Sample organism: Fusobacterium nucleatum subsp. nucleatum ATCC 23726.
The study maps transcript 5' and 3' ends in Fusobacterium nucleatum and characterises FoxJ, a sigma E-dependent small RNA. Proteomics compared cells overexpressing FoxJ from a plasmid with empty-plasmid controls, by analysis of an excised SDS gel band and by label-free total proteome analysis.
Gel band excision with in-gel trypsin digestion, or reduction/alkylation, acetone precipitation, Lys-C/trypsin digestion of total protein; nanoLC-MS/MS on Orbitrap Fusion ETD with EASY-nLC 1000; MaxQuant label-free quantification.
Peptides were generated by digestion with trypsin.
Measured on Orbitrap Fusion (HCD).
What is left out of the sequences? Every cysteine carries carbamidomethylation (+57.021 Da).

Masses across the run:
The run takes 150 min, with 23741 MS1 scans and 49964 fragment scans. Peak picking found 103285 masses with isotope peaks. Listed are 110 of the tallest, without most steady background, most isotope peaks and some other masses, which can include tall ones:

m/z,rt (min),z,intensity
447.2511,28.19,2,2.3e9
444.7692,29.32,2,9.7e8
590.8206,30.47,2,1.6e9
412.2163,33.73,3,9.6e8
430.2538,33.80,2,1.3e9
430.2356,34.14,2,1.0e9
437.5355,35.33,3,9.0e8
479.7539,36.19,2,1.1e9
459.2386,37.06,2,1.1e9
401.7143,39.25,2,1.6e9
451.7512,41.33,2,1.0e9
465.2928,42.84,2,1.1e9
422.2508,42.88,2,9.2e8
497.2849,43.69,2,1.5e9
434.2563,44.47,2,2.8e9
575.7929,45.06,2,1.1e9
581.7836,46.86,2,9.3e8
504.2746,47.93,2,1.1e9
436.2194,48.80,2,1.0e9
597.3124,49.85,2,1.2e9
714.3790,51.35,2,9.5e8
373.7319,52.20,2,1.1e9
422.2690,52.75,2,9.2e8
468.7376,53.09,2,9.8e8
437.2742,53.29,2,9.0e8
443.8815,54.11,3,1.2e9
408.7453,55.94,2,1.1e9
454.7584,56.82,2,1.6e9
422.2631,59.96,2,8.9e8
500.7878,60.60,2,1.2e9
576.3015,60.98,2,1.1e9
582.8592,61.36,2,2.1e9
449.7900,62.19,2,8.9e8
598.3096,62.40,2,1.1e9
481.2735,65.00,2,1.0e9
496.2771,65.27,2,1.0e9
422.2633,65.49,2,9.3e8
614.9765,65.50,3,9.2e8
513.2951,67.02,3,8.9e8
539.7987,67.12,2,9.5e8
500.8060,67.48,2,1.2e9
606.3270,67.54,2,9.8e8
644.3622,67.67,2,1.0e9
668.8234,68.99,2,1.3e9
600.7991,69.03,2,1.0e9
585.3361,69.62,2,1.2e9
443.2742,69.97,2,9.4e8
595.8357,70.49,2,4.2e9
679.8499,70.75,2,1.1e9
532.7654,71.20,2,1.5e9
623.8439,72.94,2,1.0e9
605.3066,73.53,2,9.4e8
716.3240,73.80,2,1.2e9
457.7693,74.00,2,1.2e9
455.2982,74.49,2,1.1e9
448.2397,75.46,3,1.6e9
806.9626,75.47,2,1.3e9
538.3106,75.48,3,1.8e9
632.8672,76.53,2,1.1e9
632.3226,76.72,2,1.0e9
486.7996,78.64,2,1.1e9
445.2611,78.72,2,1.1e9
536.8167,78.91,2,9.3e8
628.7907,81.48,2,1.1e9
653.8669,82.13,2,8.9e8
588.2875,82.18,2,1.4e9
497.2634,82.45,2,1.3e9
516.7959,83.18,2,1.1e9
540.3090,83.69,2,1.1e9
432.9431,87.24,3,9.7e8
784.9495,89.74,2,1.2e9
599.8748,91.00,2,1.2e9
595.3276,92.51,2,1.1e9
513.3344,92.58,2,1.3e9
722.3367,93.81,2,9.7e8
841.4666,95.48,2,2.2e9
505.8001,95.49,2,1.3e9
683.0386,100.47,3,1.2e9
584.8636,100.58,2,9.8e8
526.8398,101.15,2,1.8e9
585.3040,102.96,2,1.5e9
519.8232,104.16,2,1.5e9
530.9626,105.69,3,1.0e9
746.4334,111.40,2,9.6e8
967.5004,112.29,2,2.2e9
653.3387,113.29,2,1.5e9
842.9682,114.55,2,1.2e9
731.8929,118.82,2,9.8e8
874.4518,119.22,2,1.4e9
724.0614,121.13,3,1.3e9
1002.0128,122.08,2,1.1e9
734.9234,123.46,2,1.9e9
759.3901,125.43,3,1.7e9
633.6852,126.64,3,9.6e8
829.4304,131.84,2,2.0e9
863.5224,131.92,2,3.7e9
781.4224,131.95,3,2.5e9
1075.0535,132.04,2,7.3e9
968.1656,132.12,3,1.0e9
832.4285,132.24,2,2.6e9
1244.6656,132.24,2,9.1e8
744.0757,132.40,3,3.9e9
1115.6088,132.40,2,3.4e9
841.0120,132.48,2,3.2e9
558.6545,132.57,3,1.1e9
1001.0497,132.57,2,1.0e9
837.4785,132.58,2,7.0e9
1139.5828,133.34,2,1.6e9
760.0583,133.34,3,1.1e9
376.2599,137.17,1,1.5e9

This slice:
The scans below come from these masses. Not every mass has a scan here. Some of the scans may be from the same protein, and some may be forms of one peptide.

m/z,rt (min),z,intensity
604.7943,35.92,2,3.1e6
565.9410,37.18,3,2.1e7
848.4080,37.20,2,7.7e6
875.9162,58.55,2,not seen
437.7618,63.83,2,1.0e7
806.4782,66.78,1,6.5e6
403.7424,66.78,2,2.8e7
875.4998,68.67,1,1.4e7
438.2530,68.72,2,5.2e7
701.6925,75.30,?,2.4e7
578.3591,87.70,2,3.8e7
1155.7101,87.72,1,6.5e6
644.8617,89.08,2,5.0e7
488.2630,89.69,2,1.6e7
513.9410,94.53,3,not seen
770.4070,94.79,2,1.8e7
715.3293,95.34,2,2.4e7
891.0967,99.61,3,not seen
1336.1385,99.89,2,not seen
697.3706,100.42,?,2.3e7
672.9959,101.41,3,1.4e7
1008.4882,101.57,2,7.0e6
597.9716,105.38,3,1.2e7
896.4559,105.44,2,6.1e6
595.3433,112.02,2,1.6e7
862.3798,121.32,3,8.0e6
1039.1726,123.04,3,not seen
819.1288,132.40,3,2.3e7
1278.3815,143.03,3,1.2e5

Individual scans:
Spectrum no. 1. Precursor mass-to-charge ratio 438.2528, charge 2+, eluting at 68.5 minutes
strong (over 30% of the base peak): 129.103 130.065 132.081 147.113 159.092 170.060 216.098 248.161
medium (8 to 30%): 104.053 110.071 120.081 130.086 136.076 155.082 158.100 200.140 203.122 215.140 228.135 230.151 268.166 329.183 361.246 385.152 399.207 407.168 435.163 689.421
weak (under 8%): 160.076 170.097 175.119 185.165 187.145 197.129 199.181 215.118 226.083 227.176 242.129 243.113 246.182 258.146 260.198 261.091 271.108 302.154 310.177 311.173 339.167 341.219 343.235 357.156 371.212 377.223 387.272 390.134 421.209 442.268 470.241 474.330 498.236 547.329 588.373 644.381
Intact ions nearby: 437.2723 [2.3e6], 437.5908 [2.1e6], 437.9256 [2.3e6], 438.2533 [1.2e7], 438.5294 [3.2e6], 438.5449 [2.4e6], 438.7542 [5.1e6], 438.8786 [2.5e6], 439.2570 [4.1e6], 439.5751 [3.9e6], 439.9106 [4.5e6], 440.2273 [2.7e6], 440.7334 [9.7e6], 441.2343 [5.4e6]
Leading candidate: WTNILTK [99%]
From: ABC transporter, solute-binding protein (HMPREF0397_0709, D5RBX4)
Interpreted peaks: {"y1-H2O+": 129.103, "y1-NH3+": 130.086, "y1+": 147.113, "W immonium": 159.092, "y2-H2O+": 230.151, "y2+": 248.161, "internal TNI-H2O": 311.173, "internal TNI": 329.183, "internal NIL": 341.219, "y3-H2O+": 343.235, "y3+": 361.246, "b3-NH3+": 385.152, "internal TNIL": 442.268, "y4+": 474.330, "b4-NH3+": 498.236, "y5+": 588.373, "y6+": 689.421}

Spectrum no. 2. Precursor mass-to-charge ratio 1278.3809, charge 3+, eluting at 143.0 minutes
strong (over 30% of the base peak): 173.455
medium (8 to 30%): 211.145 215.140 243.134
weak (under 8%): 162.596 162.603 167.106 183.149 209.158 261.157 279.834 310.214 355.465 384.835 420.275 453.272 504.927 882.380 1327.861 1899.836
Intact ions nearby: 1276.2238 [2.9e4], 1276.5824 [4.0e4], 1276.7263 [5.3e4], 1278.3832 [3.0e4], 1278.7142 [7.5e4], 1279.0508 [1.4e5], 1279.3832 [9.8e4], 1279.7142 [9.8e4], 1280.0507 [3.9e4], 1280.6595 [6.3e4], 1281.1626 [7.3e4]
Leading candidate: no confident match

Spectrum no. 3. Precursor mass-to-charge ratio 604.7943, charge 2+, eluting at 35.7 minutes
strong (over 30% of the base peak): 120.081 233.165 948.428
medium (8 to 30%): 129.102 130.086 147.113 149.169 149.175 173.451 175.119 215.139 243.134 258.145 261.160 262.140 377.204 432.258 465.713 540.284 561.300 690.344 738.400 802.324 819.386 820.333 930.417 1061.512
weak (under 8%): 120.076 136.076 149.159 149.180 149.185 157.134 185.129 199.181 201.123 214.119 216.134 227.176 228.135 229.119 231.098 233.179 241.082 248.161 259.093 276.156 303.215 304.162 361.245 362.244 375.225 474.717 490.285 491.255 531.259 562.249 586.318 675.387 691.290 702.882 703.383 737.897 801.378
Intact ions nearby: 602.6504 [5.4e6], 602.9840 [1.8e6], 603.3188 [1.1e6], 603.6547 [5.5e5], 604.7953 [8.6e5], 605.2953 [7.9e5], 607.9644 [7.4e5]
Leading candidate: FIEEEEERK [99%]
From: Phosphoheptose isomerase (gmhA, Q8R6A2)
Interpreted peaks: {"F immonium": 120.081, "y1-H2O+": 129.102, "y1-NH3+": 130.086, "y1+": 147.113, "internal IE-CO": 215.139, "internal EE-CO": 231.098, "a2+": 233.165, "internal EE-H2O": 241.082, "internal IE": 243.134, "internal EE": 259.093, "b2+": 261.160, "y2+": 303.215, "y3+": 432.258, "y7-H2O++": 465.713, "y7++": 474.717, "y8++": 531.259, "y4+": 561.300, "y5+": 690.344, "y6-H2O+": 801.378, "y6+": 819.386, "y7-H2O+": 930.417, "y7+": 948.428, "y8+": 1061.512}

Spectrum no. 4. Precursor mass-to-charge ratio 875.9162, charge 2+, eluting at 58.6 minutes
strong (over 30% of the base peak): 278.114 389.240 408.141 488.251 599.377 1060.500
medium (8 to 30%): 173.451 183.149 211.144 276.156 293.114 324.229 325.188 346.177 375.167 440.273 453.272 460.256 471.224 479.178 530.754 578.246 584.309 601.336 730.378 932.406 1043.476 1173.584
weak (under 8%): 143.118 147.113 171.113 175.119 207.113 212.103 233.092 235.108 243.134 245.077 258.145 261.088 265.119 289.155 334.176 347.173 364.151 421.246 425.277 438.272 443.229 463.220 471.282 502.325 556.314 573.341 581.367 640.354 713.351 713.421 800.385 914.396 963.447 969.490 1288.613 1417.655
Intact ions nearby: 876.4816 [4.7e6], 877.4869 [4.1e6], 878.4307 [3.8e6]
Leading candidate: VAYEDIPYCAEHRK [99%]
From: ABC transporter, solute-binding protein (HMPREF0397_0709, D5RBX4)
Interpreted peaks: {"a2+": 143.118, "y1+": 147.113, "b2+": 171.113, "b3+": 334.176, "internal AYE": 364.151, "internal YED": 408.141, "y3+": 440.273, "b4+": 463.220, "internal AYED": 479.178, "y8++": 530.754, "b5+": 578.246, "y5+": 640.354, "y6+": 800.385, "y7+": 963.447, "y8-NH3+": 1043.476, "y8+": 1060.500, "y9+": 1173.584, "y10+": 1288.613, "y11+": 1417.655}

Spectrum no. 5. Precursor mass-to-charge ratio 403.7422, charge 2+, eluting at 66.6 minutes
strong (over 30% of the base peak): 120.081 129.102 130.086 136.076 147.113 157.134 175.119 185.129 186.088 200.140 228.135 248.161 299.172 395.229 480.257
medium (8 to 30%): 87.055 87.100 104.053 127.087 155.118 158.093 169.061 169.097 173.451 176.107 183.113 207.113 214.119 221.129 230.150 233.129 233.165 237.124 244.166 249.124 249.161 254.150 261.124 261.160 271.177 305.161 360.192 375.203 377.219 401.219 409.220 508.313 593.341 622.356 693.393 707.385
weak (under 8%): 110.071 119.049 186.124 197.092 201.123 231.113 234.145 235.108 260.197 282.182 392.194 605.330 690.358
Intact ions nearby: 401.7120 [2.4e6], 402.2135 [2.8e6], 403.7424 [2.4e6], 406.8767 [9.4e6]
Leading candidate: LANIFTK [99%]
From: Phosphoheptose isomerase (gmhA, Q8R6A2)
Interpreted peaks: {"N immonium": 87.055, "F immonium": 120.081, "y1-H2O+": 129.102, "y1-NH3+": 130.086, "y1+": 147.113, "a2+": 157.134, "b2+": 185.129, "y2-H2O+": 230.150, "y2+": 248.161, "a3+": 271.177, "b3+": 299.172, "internal NIF": 375.203, "y3-H2O+": 377.219, "y3+": 395.229, "y4+": 508.313, "y5-NH3+": 605.330, "y5+": 622.356, "y6+": 693.393}

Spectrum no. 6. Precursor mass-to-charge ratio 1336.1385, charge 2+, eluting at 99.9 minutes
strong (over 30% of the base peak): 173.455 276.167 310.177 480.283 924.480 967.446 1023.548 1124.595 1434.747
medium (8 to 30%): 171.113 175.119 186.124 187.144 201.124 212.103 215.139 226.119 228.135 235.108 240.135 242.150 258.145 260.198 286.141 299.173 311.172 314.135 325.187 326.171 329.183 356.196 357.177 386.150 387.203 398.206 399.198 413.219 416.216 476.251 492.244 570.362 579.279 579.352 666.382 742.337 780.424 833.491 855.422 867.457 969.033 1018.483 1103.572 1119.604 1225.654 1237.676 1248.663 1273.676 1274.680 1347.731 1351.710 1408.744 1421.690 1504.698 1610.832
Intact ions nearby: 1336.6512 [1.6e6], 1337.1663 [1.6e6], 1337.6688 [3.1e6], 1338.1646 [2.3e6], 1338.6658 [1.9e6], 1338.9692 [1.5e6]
Leading candidate: GVEAYGQEGDMFIGISTSGNSPNVIK as its M+1 isotope [55%]
From: Phosphoheptose isomerase (gmhA, Q8R6A2), if the peptide is right
Interpreted peaks: {"a3+": 258.145, "y2+": 260.198, "b3+": 286.141, "a4+": 329.183, "b4+": 357.177, "y5+": 570.362, "y11+": 1103.572, "y13+": 1273.676, "y13+ isotope": 1274.680}

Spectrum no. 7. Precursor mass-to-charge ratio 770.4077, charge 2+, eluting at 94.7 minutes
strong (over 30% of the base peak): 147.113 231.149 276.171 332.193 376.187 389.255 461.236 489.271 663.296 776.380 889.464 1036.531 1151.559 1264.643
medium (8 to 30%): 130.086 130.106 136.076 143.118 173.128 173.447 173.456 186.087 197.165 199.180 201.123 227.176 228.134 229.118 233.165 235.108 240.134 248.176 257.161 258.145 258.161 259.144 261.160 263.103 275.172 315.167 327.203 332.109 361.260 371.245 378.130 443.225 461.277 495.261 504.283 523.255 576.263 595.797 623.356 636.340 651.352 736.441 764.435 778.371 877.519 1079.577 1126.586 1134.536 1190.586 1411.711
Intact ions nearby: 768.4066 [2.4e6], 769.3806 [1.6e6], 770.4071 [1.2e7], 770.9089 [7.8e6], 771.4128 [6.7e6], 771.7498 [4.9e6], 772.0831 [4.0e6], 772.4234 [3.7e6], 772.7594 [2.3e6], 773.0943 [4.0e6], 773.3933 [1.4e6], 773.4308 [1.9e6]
Leading candidate: KFIDFLISDEGQK [99%]
From: ABC transporter, solute-binding protein (HMPREF0397_0709, D5RBX4)
Interpreted peaks: {"y1-NH3+": 130.086, "y1+": 147.113, "internal IS-CO": 173.128, "internal GQ": 186.087, "internal LI-CO": 199.180, "internal IS": 201.123, "internal LI": 227.176, "internal ID": 229.118, "internal FI-CO": 233.165, "internal DF-CO": 235.108, "a2+": 248.176, "y2-H2O+": 257.161, "y2-NH3+": 258.145, "b2-H2O+": 258.161, "b2-NH3+": 259.144, "internal FI": 261.160, "internal DF": 263.103, "y2+": 275.172, "b2+": 276.171, "y3-NH3+": 315.167, "internal SDE": 332.109, "y3+": 332.193, "a3+": 361.260, "b3-H2O+": 371.245, "internal FID": 376.187, "b3+": 389.255, "y4-H2O+": 443.225, "y4+": 461.236, "internal FLIS": 461.277, "internal IDFL": 489.271, "b4+": 504.283, "internal FIDF": 523.255, "y5+": 576.263, "a5+": 623.356, "b5+": 651.352, "y6+": 663.296, "a6+": 736.441, "b6+": 764.435, "y7+": 776.380, "b7+": 877.519, "y8+": 889.464, "y9+": 1036.531, "b9+": 1079.577, "y10-NH3+": 1134.536, "y10+": 1151.559, "y11+": 1264.643, "y12+": 1411.711}

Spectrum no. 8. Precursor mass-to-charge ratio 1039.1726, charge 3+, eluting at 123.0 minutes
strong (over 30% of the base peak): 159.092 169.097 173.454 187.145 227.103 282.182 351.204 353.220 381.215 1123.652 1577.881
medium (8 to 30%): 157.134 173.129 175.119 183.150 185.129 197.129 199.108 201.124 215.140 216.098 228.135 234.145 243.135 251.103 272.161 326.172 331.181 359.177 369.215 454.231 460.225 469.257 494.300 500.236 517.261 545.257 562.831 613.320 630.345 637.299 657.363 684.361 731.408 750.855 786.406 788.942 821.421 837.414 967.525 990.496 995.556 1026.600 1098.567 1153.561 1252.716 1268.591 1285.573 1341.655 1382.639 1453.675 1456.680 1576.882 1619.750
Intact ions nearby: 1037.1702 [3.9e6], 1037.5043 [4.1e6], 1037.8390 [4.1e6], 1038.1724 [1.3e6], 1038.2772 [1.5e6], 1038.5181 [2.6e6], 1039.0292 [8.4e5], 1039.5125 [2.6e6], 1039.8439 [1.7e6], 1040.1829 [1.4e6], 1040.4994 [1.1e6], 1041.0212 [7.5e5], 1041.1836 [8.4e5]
Leading candidate: ALPAISISDPSHITCVANDYGFEYIFSK [90%]
From: Phosphoheptose isomerase (gmhA, Q8R6A2)
Interpreted peaks: {"a2+": 157.134, "b2+": 185.129, "y2+": 234.145, "internal AIS": 272.161, "b3+": 282.182, "b4+": 353.220, "internal PAIS": 369.215, "y3+": 381.215, "y4+": 494.300, "y5+": 657.363, "y6+": 786.406, "y8+": 990.496, "y9+": 1153.561, "y10+": 1268.591, "y11+": 1382.639, "y12+": 1453.675}

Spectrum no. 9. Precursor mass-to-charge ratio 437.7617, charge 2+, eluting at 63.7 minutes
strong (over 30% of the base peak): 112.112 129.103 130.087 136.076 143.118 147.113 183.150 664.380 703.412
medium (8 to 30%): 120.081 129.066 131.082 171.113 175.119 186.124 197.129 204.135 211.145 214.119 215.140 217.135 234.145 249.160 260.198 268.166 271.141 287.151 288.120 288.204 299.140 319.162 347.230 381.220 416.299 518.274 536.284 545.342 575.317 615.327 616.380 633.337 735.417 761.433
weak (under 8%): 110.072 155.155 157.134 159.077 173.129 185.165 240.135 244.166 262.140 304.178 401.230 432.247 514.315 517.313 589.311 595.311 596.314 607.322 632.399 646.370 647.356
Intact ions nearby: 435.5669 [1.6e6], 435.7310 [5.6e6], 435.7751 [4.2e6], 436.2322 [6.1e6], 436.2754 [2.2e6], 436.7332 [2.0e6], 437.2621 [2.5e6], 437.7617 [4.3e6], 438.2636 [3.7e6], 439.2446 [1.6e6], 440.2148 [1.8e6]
Leading candidate: EAKERLK as its M+1 isotope [75%]
Interpreted peaks: {"y1-H2O+": 129.103, "y1-NH3+": 130.087, "y1+": 147.113, "y2+": 260.198, "y3+": 416.299, "y4+": 545.342, "b5-H2O+": 596.314}

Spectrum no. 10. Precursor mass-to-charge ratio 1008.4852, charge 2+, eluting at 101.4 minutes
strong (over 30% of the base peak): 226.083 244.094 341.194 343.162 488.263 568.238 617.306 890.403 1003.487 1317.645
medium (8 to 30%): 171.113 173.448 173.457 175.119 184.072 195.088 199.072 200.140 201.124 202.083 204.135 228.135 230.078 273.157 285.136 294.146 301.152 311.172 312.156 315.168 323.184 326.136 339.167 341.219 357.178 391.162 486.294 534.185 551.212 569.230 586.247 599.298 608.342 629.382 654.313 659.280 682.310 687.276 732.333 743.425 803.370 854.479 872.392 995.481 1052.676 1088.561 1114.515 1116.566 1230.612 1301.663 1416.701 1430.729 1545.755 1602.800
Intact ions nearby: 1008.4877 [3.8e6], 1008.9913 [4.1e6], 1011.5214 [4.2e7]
Leading candidate: ENLNDLSNLISADEFHGK [99%]
From: PF03932 family protein CutC (cutC, D5RD77)
Interpreted peaks: {"internal SN-H2O": 184.072, "internal HG": 195.088, "internal NL-CO": 200.140, "internal LS": 201.124, "internal SN": 202.083, "y2+": 204.135, "b2-H2O+": 226.083, "internal NL": 228.135, "internal ND": 230.078, "b2+": 244.094, "internal FH": 285.136, "internal LSN": 315.168, "y3-H2O+": 323.184, "b3-H2O+": 339.167, "y3+": 341.194, "internal NLI": 341.219, "internal LND": 343.162, "b3+": 357.178, "y4+": 488.263, "b5-H2O+": 568.238, "b5+": 586.247, "y5-H2O+": 599.298, "y5+": 617.306, "b6-NH3+": 682.310, "y6+": 732.333, "y7+": 803.370, "y8-H2O+": 872.392, "y8+": 890.403, "b9-H2O+": 995.481, "y9+": 1003.487, "y10+": 1116.566, "y11+": 1230.612, "y12+": 1317.645, "y13+": 1430.729, "y14+": 1545.755}

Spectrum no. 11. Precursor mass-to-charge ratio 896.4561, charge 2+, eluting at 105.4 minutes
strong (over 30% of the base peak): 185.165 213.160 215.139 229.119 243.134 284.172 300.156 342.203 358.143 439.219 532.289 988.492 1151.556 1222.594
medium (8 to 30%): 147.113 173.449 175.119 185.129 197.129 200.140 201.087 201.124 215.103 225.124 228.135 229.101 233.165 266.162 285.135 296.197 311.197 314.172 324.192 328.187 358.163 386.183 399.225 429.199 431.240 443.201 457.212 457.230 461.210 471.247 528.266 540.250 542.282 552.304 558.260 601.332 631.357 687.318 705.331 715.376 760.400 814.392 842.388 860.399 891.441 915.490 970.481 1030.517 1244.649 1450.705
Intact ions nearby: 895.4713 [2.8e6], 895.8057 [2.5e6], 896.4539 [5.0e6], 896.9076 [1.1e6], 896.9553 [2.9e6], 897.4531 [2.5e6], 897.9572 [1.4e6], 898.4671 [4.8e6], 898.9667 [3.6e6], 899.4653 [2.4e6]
Leading candidate: ELVDLAYPMEVTFHK [99%]
From: PF03932 family protein CutC (cutC, D5RD77)
Interpreted peaks: {"y1+": 147.113, "internal LA": 185.129, "internal LV-CO": 185.165, "internal VT": 201.124, "internal LV": 213.160, "internal VD": 215.103, "a2+": 215.139, "b2-H2O+": 225.124, "internal PM": 229.101, "internal DL": 229.119, "b2+": 243.134, "y2-H2O+": 266.162, "y2+": 284.172, "internal FH": 285.135, "internal DLA": 300.156, "b3-H2O+": 324.192, "internal LVD": 328.187, "b3+": 342.203, "internal PME": 358.143, "internal TFH": 386.183, "internal VDLA": 399.225, "y3+": 431.240, "b4-H2O+": 439.219, "internal PMEV": 457.212, "b4+": 457.230, "internal MEVT": 461.210, "y4+": 532.289, "b5-H2O+": 552.304, "internal PMEVT": 558.260, "y5+": 631.357, "internal PMEVTF": 705.331, "y6+": 760.400, "b14-H2O++": 814.392, "y7+": 891.441, "y8-H2O+": 970.481, "y8+": 988.492, "y9+": 1151.556, "y10+": 1222.594, "y12+": 1450.705}

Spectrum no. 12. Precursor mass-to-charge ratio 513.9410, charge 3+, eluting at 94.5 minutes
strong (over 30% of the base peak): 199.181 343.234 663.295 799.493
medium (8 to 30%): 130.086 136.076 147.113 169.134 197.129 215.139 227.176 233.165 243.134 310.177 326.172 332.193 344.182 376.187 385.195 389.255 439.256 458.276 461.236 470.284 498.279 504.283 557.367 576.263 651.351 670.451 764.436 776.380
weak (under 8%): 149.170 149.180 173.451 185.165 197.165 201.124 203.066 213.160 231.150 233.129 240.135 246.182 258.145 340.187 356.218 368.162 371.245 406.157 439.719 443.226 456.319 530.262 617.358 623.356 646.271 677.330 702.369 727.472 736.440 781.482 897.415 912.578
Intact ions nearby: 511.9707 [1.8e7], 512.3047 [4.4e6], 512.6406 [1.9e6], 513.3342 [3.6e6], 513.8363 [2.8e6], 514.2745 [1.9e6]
The same neutral mass as scan 7, in a different charge state and at about the same time. Shared peaks include that scan's b5+, b6+, y1+, y3+, y4+, y5+, y6+ and y7+.
Leading candidate: KFIDFLISDEGQK [99%]
From: ABC transporter, solute-binding protein (HMPREF0397_0709, D5RBX4)
Interpreted peaks: {"y1-NH3+": 130.086, "y1+": 147.113, "y2-NH3+": 258.145, "y3+": 332.193, "b3-H2O+": 371.245, "internal FID": 376.187, "b3+": 389.255, "y4-H2O+": 443.226, "y4+": 461.236, "b4+": 504.283, "y5+": 576.263, "a5+": 623.356, "y6-NH3+": 646.271, "b5+": 651.351, "y6+": 663.295, "a6+": 736.440, "b6+": 764.436, "y7+": 776.380}

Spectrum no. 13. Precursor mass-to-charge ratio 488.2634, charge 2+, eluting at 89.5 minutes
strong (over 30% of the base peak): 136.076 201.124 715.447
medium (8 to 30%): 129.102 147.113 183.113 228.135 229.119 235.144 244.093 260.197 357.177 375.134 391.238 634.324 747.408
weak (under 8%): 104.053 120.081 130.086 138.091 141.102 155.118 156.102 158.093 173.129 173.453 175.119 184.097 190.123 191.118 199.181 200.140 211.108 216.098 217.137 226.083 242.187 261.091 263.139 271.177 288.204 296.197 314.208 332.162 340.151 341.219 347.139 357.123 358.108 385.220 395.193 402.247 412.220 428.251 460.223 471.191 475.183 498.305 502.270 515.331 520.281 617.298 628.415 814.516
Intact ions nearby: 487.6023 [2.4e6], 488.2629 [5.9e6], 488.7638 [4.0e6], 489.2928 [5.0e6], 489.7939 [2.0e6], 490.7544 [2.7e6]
Leading candidate: DLINEMIK [99%]
From: PF03932 family protein CutC (cutC, D5RD77)
Interpreted peaks: {"M immonium": 104.053, "y1-H2O+": 129.102, "y1-NH3+": 130.086, "y1+": 147.113, "internal IN-CO": 200.140, "a2+": 201.124, "b2-H2O+": 211.108, "internal NE-CO": 216.098, "internal NE-H2O": 226.083, "internal IN": 228.135, "b2+": 229.119, "y2-H2O+": 242.187, "internal NE": 244.093, "y2+": 260.197, "internal EM": 261.091, "a3+": 314.208, "internal LIN": 341.219, "internal NEM-H2O": 357.123, "internal INE": 357.177, "internal NEM": 375.134, "y3+": 391.238, "y4-H2O+": 502.270, "y4+": 520.281, "y5-NH3+": 617.298, "y5+": 634.324, "y6+": 747.408}

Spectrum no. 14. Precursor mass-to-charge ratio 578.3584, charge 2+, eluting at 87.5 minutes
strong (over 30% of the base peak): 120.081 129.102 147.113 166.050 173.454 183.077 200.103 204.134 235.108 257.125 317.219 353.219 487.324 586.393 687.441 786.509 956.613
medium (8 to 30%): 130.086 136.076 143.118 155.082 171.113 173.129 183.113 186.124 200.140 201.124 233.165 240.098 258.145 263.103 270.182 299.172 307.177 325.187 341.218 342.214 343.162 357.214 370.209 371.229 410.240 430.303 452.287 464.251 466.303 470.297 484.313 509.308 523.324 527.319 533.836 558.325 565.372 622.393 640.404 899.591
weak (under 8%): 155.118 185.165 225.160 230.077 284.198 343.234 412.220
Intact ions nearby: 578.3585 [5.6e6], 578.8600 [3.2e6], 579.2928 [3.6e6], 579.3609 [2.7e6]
Leading candidate: AQGLVTVGLLGK [99%]
From: Phosphoheptose isomerase (gmhA, Q8R6A2)
Interpreted peaks: {"y1-H2O+": 129.102, "y1-NH3+": 130.086, "internal GL-CO": 143.118, "y1+": 147.113, "internal GL": 171.113, "internal VT-CO": 173.129, "b2-NH3+": 183.077, "internal VT-H2O": 183.113, "y2-H2O+": 186.124, "b2+": 200.103, "internal VT": 201.124, "y2+": 204.134, "b3-NH3+": 240.098, "b3+": 257.125, "internal TVG": 258.145, "internal GLV": 270.182, "internal GLL": 284.198, "internal QGL": 299.172, "y3+": 317.219, "internal GLLG": 341.218, "a4+": 342.214, "internal VTVG": 357.214, "b4+": 370.209, "internal GLVT": 371.229, "y4+": 430.303, "y5-NH3+": 470.297, "y5+": 487.324, "y11-H2O++": 533.836, "y6+": 586.393, "y7+": 687.441, "y8+": 786.509, "y9+": 899.591, "y10+": 956.613}

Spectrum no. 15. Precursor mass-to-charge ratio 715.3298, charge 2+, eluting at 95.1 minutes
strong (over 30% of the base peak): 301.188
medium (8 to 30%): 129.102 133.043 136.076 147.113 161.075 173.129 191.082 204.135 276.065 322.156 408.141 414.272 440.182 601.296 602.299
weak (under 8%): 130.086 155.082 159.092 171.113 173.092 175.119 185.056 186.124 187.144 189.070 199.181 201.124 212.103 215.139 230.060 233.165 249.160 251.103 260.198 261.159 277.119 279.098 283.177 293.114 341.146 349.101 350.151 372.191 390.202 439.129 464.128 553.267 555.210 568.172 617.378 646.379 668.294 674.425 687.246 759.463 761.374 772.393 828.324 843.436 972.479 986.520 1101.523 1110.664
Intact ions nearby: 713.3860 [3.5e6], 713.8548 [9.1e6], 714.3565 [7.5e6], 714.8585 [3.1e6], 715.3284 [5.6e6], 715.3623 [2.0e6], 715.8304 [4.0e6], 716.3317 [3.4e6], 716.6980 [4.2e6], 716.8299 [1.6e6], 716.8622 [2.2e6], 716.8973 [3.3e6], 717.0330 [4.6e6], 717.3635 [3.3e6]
Leading candidate: GMCDYEFIIPGK [99%]
From: Phosphoheptose isomerase (gmhA, Q8R6A2)
Interpreted peaks: {"y1-H2O+": 129.102, "y1-NH3+": 130.086, "C(cam) immonium": 133.043, "Y immonium": 136.076, "y1+": 147.113, "internal PG": 155.082, "a2+": 161.075, "y2-H2O+": 186.124, "b2+": 189.070, "y2+": 204.135, "internal FI-CO": 233.165, "internal DY-CO": 251.103, "internal FI": 261.159, "internal CD": 276.065, "internal EF": 277.119, "internal DY": 279.098, "y3-H2O+": 283.177, "internal YE": 293.114, "y3+": 301.188, "b3+": 349.101, "internal EFI-H2O": 372.191, "internal EFI": 390.202, "internal DYE": 408.141, "y4+": 414.272, "internal CDY": 439.129, "internal YEF": 440.182, "b4+": 464.128, "internal YEFI": 553.267, "internal DYEF": 555.210, "internal CDYE": 568.172, "y6+": 674.425}

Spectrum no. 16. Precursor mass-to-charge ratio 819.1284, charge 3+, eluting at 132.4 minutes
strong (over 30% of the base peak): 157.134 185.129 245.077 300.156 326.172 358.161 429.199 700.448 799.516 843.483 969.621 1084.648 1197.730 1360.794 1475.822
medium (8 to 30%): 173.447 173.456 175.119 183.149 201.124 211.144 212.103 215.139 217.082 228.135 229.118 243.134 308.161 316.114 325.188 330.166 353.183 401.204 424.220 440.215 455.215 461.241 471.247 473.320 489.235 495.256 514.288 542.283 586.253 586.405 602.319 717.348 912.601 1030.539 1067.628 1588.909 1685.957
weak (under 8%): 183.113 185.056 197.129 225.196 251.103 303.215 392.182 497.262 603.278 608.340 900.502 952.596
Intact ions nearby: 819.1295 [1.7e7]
Leading candidate: AIDEILNPLDYIDGLVNIGIKR as its M+1 isotope [99%]
From: PF03932 family protein CutC (cutC, D5RD77)
Interpreted peaks: {"a2+": 157.134, "y1+": 175.119, "internal PL-CO": 183.149, "b2+": 185.129, "internal ID-CO": 201.124, "internal PL": 211.144, "internal NP": 212.103, "internal EI-CO": 215.139, "internal DE-CO": 217.082, "internal LN": 228.135, "internal ID": 229.118, "internal EI": 243.134, "internal DE": 245.077, "b3+": 300.156, "y2+": 303.215, "internal LNP": 325.188, "internal PLD": 326.172, "internal IDE": 358.161, "internal LDY": 392.182, "a4+": 401.204, "b4+": 429.199, "internal NPLD": 440.215, "internal IDEI": 471.247, "y4+": 473.320, "internal PLDY": 489.235, "a5+": 514.288, "b5+": 542.283, "y5+": 586.405, "internal PLDYI": 602.319, "y6+": 700.448, "internal PLDYID": 717.348, "y7+": 799.516, "y15++": 843.483, "y16++": 900.502, "y8+": 912.601, "y9-NH3+": 952.596, "y9+": 969.621, "y10-NH3+": 1067.628, "y10+": 1084.648, "y11+": 1197.730, "y12+": 1360.794, "y13+": 1475.822, "y14+": 1588.909, "y15+": 1685.957}

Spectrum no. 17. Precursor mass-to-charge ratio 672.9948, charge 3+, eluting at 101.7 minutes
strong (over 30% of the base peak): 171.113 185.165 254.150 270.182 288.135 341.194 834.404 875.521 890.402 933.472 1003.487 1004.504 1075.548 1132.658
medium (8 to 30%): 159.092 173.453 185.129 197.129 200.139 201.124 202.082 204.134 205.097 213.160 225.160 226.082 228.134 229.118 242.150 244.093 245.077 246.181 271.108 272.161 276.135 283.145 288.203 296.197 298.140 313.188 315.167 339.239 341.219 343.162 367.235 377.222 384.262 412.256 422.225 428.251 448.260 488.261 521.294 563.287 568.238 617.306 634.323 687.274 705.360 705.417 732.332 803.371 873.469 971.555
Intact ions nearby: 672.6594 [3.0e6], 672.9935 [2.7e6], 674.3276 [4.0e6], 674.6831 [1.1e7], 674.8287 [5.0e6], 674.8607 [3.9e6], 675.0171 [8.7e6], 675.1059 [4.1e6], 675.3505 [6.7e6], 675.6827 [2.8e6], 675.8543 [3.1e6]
Leading candidate: ENLNDLSNLISADEFHGK as its M+1 isotope [98%]
From: PF03932 family protein CutC (cutC, D5RD77)
Interpreted peaks: {"y2+": 204.134, "b2-H2O+": 226.082, "b2+": 244.093, "internal ISA-H2O": 254.150, "internal ISA": 272.161, "internal LSN": 315.167, "y3+": 341.194, "internal NLI": 341.219, "internal LND": 343.162, "internal LSNL": 428.251, "y4+": 488.261, "b5-H2O+": 568.238, "y5+": 617.306, "y6+": 732.332, "y7+": 803.371, "y8+": 890.402, "y9+": 1003.487}

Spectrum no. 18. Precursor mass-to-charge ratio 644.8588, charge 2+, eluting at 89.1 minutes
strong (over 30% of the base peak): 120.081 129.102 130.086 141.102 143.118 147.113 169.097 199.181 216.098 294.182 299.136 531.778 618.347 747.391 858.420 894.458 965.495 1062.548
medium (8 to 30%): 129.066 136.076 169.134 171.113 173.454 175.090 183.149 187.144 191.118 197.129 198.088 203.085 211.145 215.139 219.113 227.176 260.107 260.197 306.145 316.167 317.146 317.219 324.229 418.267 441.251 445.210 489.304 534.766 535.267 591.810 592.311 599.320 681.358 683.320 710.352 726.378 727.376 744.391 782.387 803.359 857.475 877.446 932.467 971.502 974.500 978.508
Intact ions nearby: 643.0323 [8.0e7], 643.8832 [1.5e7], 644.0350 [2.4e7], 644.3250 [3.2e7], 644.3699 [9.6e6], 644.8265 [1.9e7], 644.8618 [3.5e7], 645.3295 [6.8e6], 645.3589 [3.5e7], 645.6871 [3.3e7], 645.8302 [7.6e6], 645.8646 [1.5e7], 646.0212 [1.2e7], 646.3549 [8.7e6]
Leading candidate: IIPAFEEATGIK [99%]
From: ABC transporter, solute-binding protein (HMPREF0397_0709, D5RBX4)
Interpreted peaks: {"F immonium": 120.081, "y1-H2O+": 129.102, "y1-NH3+": 130.086, "y1+": 147.113, "a2+": 199.181, "b2+": 227.176, "y2+": 260.197, "internal PAF": 316.167, "y3+": 317.219, "b3+": 324.229, "y4+": 418.267, "internal PAFE": 445.210, "y5+": 489.304, "y10++": 531.778, "y6+": 618.347, "y7+": 747.391, "y8+": 894.458, "y9+": 965.495, "y10+": 1062.548}
Likely co-fragmented peptide: TNTIMQSAFFK [z=2] - b2+ 216.098, y2+ 294.182, b3+ 317.146, y3+ 441.251, y5+ 599.320, y6+ 727.376, y7+ 858.420, y8+ 971.502

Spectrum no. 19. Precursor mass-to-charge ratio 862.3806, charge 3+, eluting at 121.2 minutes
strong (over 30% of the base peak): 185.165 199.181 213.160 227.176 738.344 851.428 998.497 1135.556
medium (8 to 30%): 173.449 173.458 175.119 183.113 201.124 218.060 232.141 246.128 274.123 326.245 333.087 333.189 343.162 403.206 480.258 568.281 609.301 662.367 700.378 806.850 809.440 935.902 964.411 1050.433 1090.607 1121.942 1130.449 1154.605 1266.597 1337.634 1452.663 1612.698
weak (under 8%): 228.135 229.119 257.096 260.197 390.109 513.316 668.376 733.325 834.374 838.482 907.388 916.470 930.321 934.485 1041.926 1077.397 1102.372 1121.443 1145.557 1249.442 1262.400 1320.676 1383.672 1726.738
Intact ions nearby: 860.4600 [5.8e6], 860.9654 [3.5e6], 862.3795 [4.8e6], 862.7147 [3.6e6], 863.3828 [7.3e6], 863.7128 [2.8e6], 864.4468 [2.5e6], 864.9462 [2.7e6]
Leading candidate: VLICGN[Deamidated]GGSNCDAMHFIEEFTGR [98%]
From: Phosphoheptose isomerase (gmhA, Q8R6A2)
Interpreted peaks: {"y1+": 175.119, "a2+": 185.165, "internal LI-CO": 199.181, "b2+": 213.160, "internal CG": 218.060, "internal LI": 227.176, "y2+": 232.141, "internal IC-CO": 246.128, "internal IC": 274.123, "b3+": 326.245, "internal CGN[Deamidated]": 333.087, "y3+": 333.189, "internal NCD": 390.109, "y4+": 480.258, "y9++": 568.281, "y5+": 609.301, "y6+": 738.344, "y13++": 806.850, "y7+": 851.428, "y15++": 907.388, "y16++": 935.902, "y17++": 964.411, "y8+": 998.497, "y19-NH3++": 1041.926, "y19++": 1050.433, "y20-H2O++": 1121.443, "y20-NH3++": 1121.942, "y20++": 1130.449, "y9+": 1135.556, "y10+": 1266.597, "y11+": 1337.634, "y12+": 1452.663, "y13+": 1612.698, "y14+": 1726.738}

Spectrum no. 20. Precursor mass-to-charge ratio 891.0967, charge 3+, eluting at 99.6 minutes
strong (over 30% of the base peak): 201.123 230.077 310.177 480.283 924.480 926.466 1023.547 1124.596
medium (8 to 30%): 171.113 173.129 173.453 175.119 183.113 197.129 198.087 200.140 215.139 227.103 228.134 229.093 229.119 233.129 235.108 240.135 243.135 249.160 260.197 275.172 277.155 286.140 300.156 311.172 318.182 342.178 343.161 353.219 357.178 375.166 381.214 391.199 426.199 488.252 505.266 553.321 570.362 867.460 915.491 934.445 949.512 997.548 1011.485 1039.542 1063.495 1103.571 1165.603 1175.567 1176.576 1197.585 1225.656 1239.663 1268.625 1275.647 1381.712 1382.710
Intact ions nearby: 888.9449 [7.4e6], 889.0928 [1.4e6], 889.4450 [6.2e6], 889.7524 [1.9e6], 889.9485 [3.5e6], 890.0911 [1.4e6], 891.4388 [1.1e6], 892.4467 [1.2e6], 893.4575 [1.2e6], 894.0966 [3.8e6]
Leading candidate: GVEAYGQEGDMFIGISTSGNSPNVIK as its M+1 isotope [60%]
From: Phosphoheptose isomerase (gmhA, Q8R6A2), if the peptide is right
Interpreted peaks: {"y2+": 260.197, "b3+": 286.140, "b4+": 357.178, "y5+": 570.362, "y9+": 915.491, "y11+": 1103.571}

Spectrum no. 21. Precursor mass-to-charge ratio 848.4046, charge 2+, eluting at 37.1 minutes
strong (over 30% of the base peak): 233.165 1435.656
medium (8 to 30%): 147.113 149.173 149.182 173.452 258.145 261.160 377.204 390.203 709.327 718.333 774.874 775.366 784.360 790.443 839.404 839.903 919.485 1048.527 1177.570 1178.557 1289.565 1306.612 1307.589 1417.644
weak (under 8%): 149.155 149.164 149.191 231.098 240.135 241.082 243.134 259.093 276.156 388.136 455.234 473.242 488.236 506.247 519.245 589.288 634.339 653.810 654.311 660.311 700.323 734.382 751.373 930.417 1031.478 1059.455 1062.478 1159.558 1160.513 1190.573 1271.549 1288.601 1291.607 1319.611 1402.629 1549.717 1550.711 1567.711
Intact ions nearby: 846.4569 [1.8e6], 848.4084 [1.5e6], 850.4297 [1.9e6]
Compared with scan 3, this peptide measures about 487.22 Da heavier. Recurring here: that scan's b2+ and y1+. Moved by the same mass: that scan's y2+ to 790.443 (y6+ here), y3+ to 919.485 (y7+ here), y4+ to 1048.527 (y8+ here), y5+ to 1177.570 (y9+ here), y6+ to 1306.612 (y10+ here).
Leading candidate: FIEEEEERKETEK [99%]
From: Phosphoheptose isomerase (gmhA, Q8R6A2)
Interpreted peaks: {"y1+": 147.113, "internal ET": 231.098, "a2+": 233.165, "internal EE-H2O": 241.082, "internal IE": 243.134, "y2-H2O+": 258.145, "internal EE": 259.093, "b2+": 261.160, "y2+": 276.156, "y3+": 377.204, "internal EEE": 388.136, "b3+": 390.203, "y4-H2O+": 488.236, "y4+": 506.247, "b4+": 519.245, "y9++": 589.288, "y5+": 634.339, "y10++": 653.810, "y10++ isotope": 654.311, "b10++": 660.311, "y11-H2O++": 709.327, "y11++": 718.333, "y12++": 774.874, "y6+": 790.443, "prec-H2O++": 839.404, "prec-NH3++": 839.903, "y7+": 919.485, "y8+": 1048.527, "b8+": 1062.478, "y9-H2O+": 1159.558, "y9+": 1177.570, "b9+": 1190.573, "y10-H2O+": 1288.601, "y10+": 1306.612, "b10+": 1319.611, "y11-H2O+": 1417.644, "y11+": 1435.656, "b12+": 1549.717, "b12+ isotope": 1550.711}

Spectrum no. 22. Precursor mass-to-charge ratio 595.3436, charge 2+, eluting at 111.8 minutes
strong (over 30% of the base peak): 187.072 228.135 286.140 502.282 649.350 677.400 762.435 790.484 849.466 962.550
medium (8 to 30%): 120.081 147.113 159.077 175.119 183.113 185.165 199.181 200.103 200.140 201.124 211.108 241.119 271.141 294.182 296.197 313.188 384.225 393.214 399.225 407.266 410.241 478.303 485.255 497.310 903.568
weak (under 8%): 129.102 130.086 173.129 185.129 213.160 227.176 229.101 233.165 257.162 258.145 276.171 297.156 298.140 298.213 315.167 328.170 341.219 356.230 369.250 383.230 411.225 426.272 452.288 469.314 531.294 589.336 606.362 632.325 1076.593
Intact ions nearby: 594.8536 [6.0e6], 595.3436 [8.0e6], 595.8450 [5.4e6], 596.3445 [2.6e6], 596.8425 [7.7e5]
Leading candidate: LNISIFPMVR [99%]
From: PF03932 family protein CutC (cutC, D5RD77)
Interpreted peaks: {"F immonium": 120.081, "internal IS-CO": 173.129, "y1+": 175.119, "internal IS-H2O": 183.113, "a2+": 200.140, "internal IS": 201.124, "b2-NH3+": 211.108, "b2+": 228.135, "internal PM": 229.101, "y2-NH3+": 257.162, "internal NIS-H2O": 297.156, "internal NIS": 315.167, "internal PMV": 328.170, "b3+": 341.219, "b4-H2O+": 410.241, "b4-NH3+": 411.225, "y4-NH3+": 485.255, "y4+": 502.282, "y5-NH3+": 632.325, "y5+": 649.350, "y6+": 762.435, "y7+": 849.466, "y8+": 962.550, "y9+": 1076.593}
Likely co-fragmented peptide: DAVIIAQALFK [z=2] - y1+ 147.113, b2+ 187.072, b3+ 286.140, y2+ 294.182, b4+ 399.225, y3+ 407.266, y4+ 478.303, y5+ 606.362, y6+ 677.400, y7+ 790.484, y8+ 903.568

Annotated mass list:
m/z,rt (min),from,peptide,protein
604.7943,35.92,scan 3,FIEEEEERK,gmhA
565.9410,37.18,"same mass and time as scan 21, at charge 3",FIEEEEERKETEK,gmhA
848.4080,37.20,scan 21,FIEEEEERKETEK,gmhA
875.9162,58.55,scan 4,VAYEDIPYCAEHRK,"ABC transporter, solute-binding protein (D5RBX4)"
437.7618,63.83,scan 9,EAKERLK as its M+1 isotope (uncertain),-
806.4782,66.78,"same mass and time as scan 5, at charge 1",LANIFTK,gmhA
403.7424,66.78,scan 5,LANIFTK,gmhA
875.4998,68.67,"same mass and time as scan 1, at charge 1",WTNILTK,"ABC transporter, solute-binding protein (D5RBX4)"
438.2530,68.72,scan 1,WTNILTK,"ABC transporter, solute-binding protein (D5RBX4)"
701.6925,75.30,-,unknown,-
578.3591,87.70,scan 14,AQGLVTVGLLGK,gmhA
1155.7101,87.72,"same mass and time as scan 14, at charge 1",AQGLVTVGLLGK,gmhA
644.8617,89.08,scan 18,IIPAFEEATGIK,"ABC transporter, solute-binding protein (D5RBX4)"
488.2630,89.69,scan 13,DLINEMIK,cutC
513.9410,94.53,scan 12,KFIDFLISDEGQK,"ABC transporter, solute-binding protein (D5RBX4)"
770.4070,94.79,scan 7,KFIDFLISDEGQK,"ABC transporter, solute-binding protein (D5RBX4)"
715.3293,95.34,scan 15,GMCDYEFIIPGK,gmhA
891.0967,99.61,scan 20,GVEAYGQEGDMFIGISTSGNSPNVIK as its M+1 isotope (uncertain),"gmhA, if the peptide is right"
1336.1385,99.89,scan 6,GVEAYGQEGDMFIGISTSGNSPNVIK as its M+1 isotope (uncertain),"gmhA, if the peptide is right"
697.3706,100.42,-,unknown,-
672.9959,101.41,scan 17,ENLNDLSNLISADEFHGK as its M+1 isotope,cutC
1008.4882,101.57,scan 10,ENLNDLSNLISADEFHGK,cutC
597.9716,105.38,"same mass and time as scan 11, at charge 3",ELVDLAYPMEVTFHK,cutC
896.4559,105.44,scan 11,ELVDLAYPMEVTFHK,cutC
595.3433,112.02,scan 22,LNISIFPMVR,cutC
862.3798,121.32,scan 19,VLICGN[Deamidated]GGSNCDAMHFIEEFTGR,gmhA
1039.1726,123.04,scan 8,ALPAISISDPSHITCVANDYGFEYIFSK,gmhA
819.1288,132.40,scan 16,AIDEILNPLDYIDGLVNIGIKR as its M+1 isotope,cutC
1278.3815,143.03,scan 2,unknown,-

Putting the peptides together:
- Scans 1, 4, 7, 12 and 18: 4 peptides of ABC transporter, solute-binding protein (HMPREF0397_0709, D5RBX4). These scans cover residues 54-65, 286-298, 327-340 and 346-352 of its 352 residues.
- Scans 3, 5, 8, 14, 15, 19 and 21: 7 peptides of Phosphoheptose isomerase (gmhA, Q8R6A2). These scans cover residues 17-29, 34-40, 44-66, 73-100, 133-144 and 151-162 of its 194 residues. Scans 6 and 20 may belong here too.
- Scans 10, 11, 13, 16, 17 and 22: 5 peptides of PF03932 family protein CutC (cutC, D5RD77). These scans cover residues 49-58, 107-143, 158-165 and 182-199 of its 202 residues.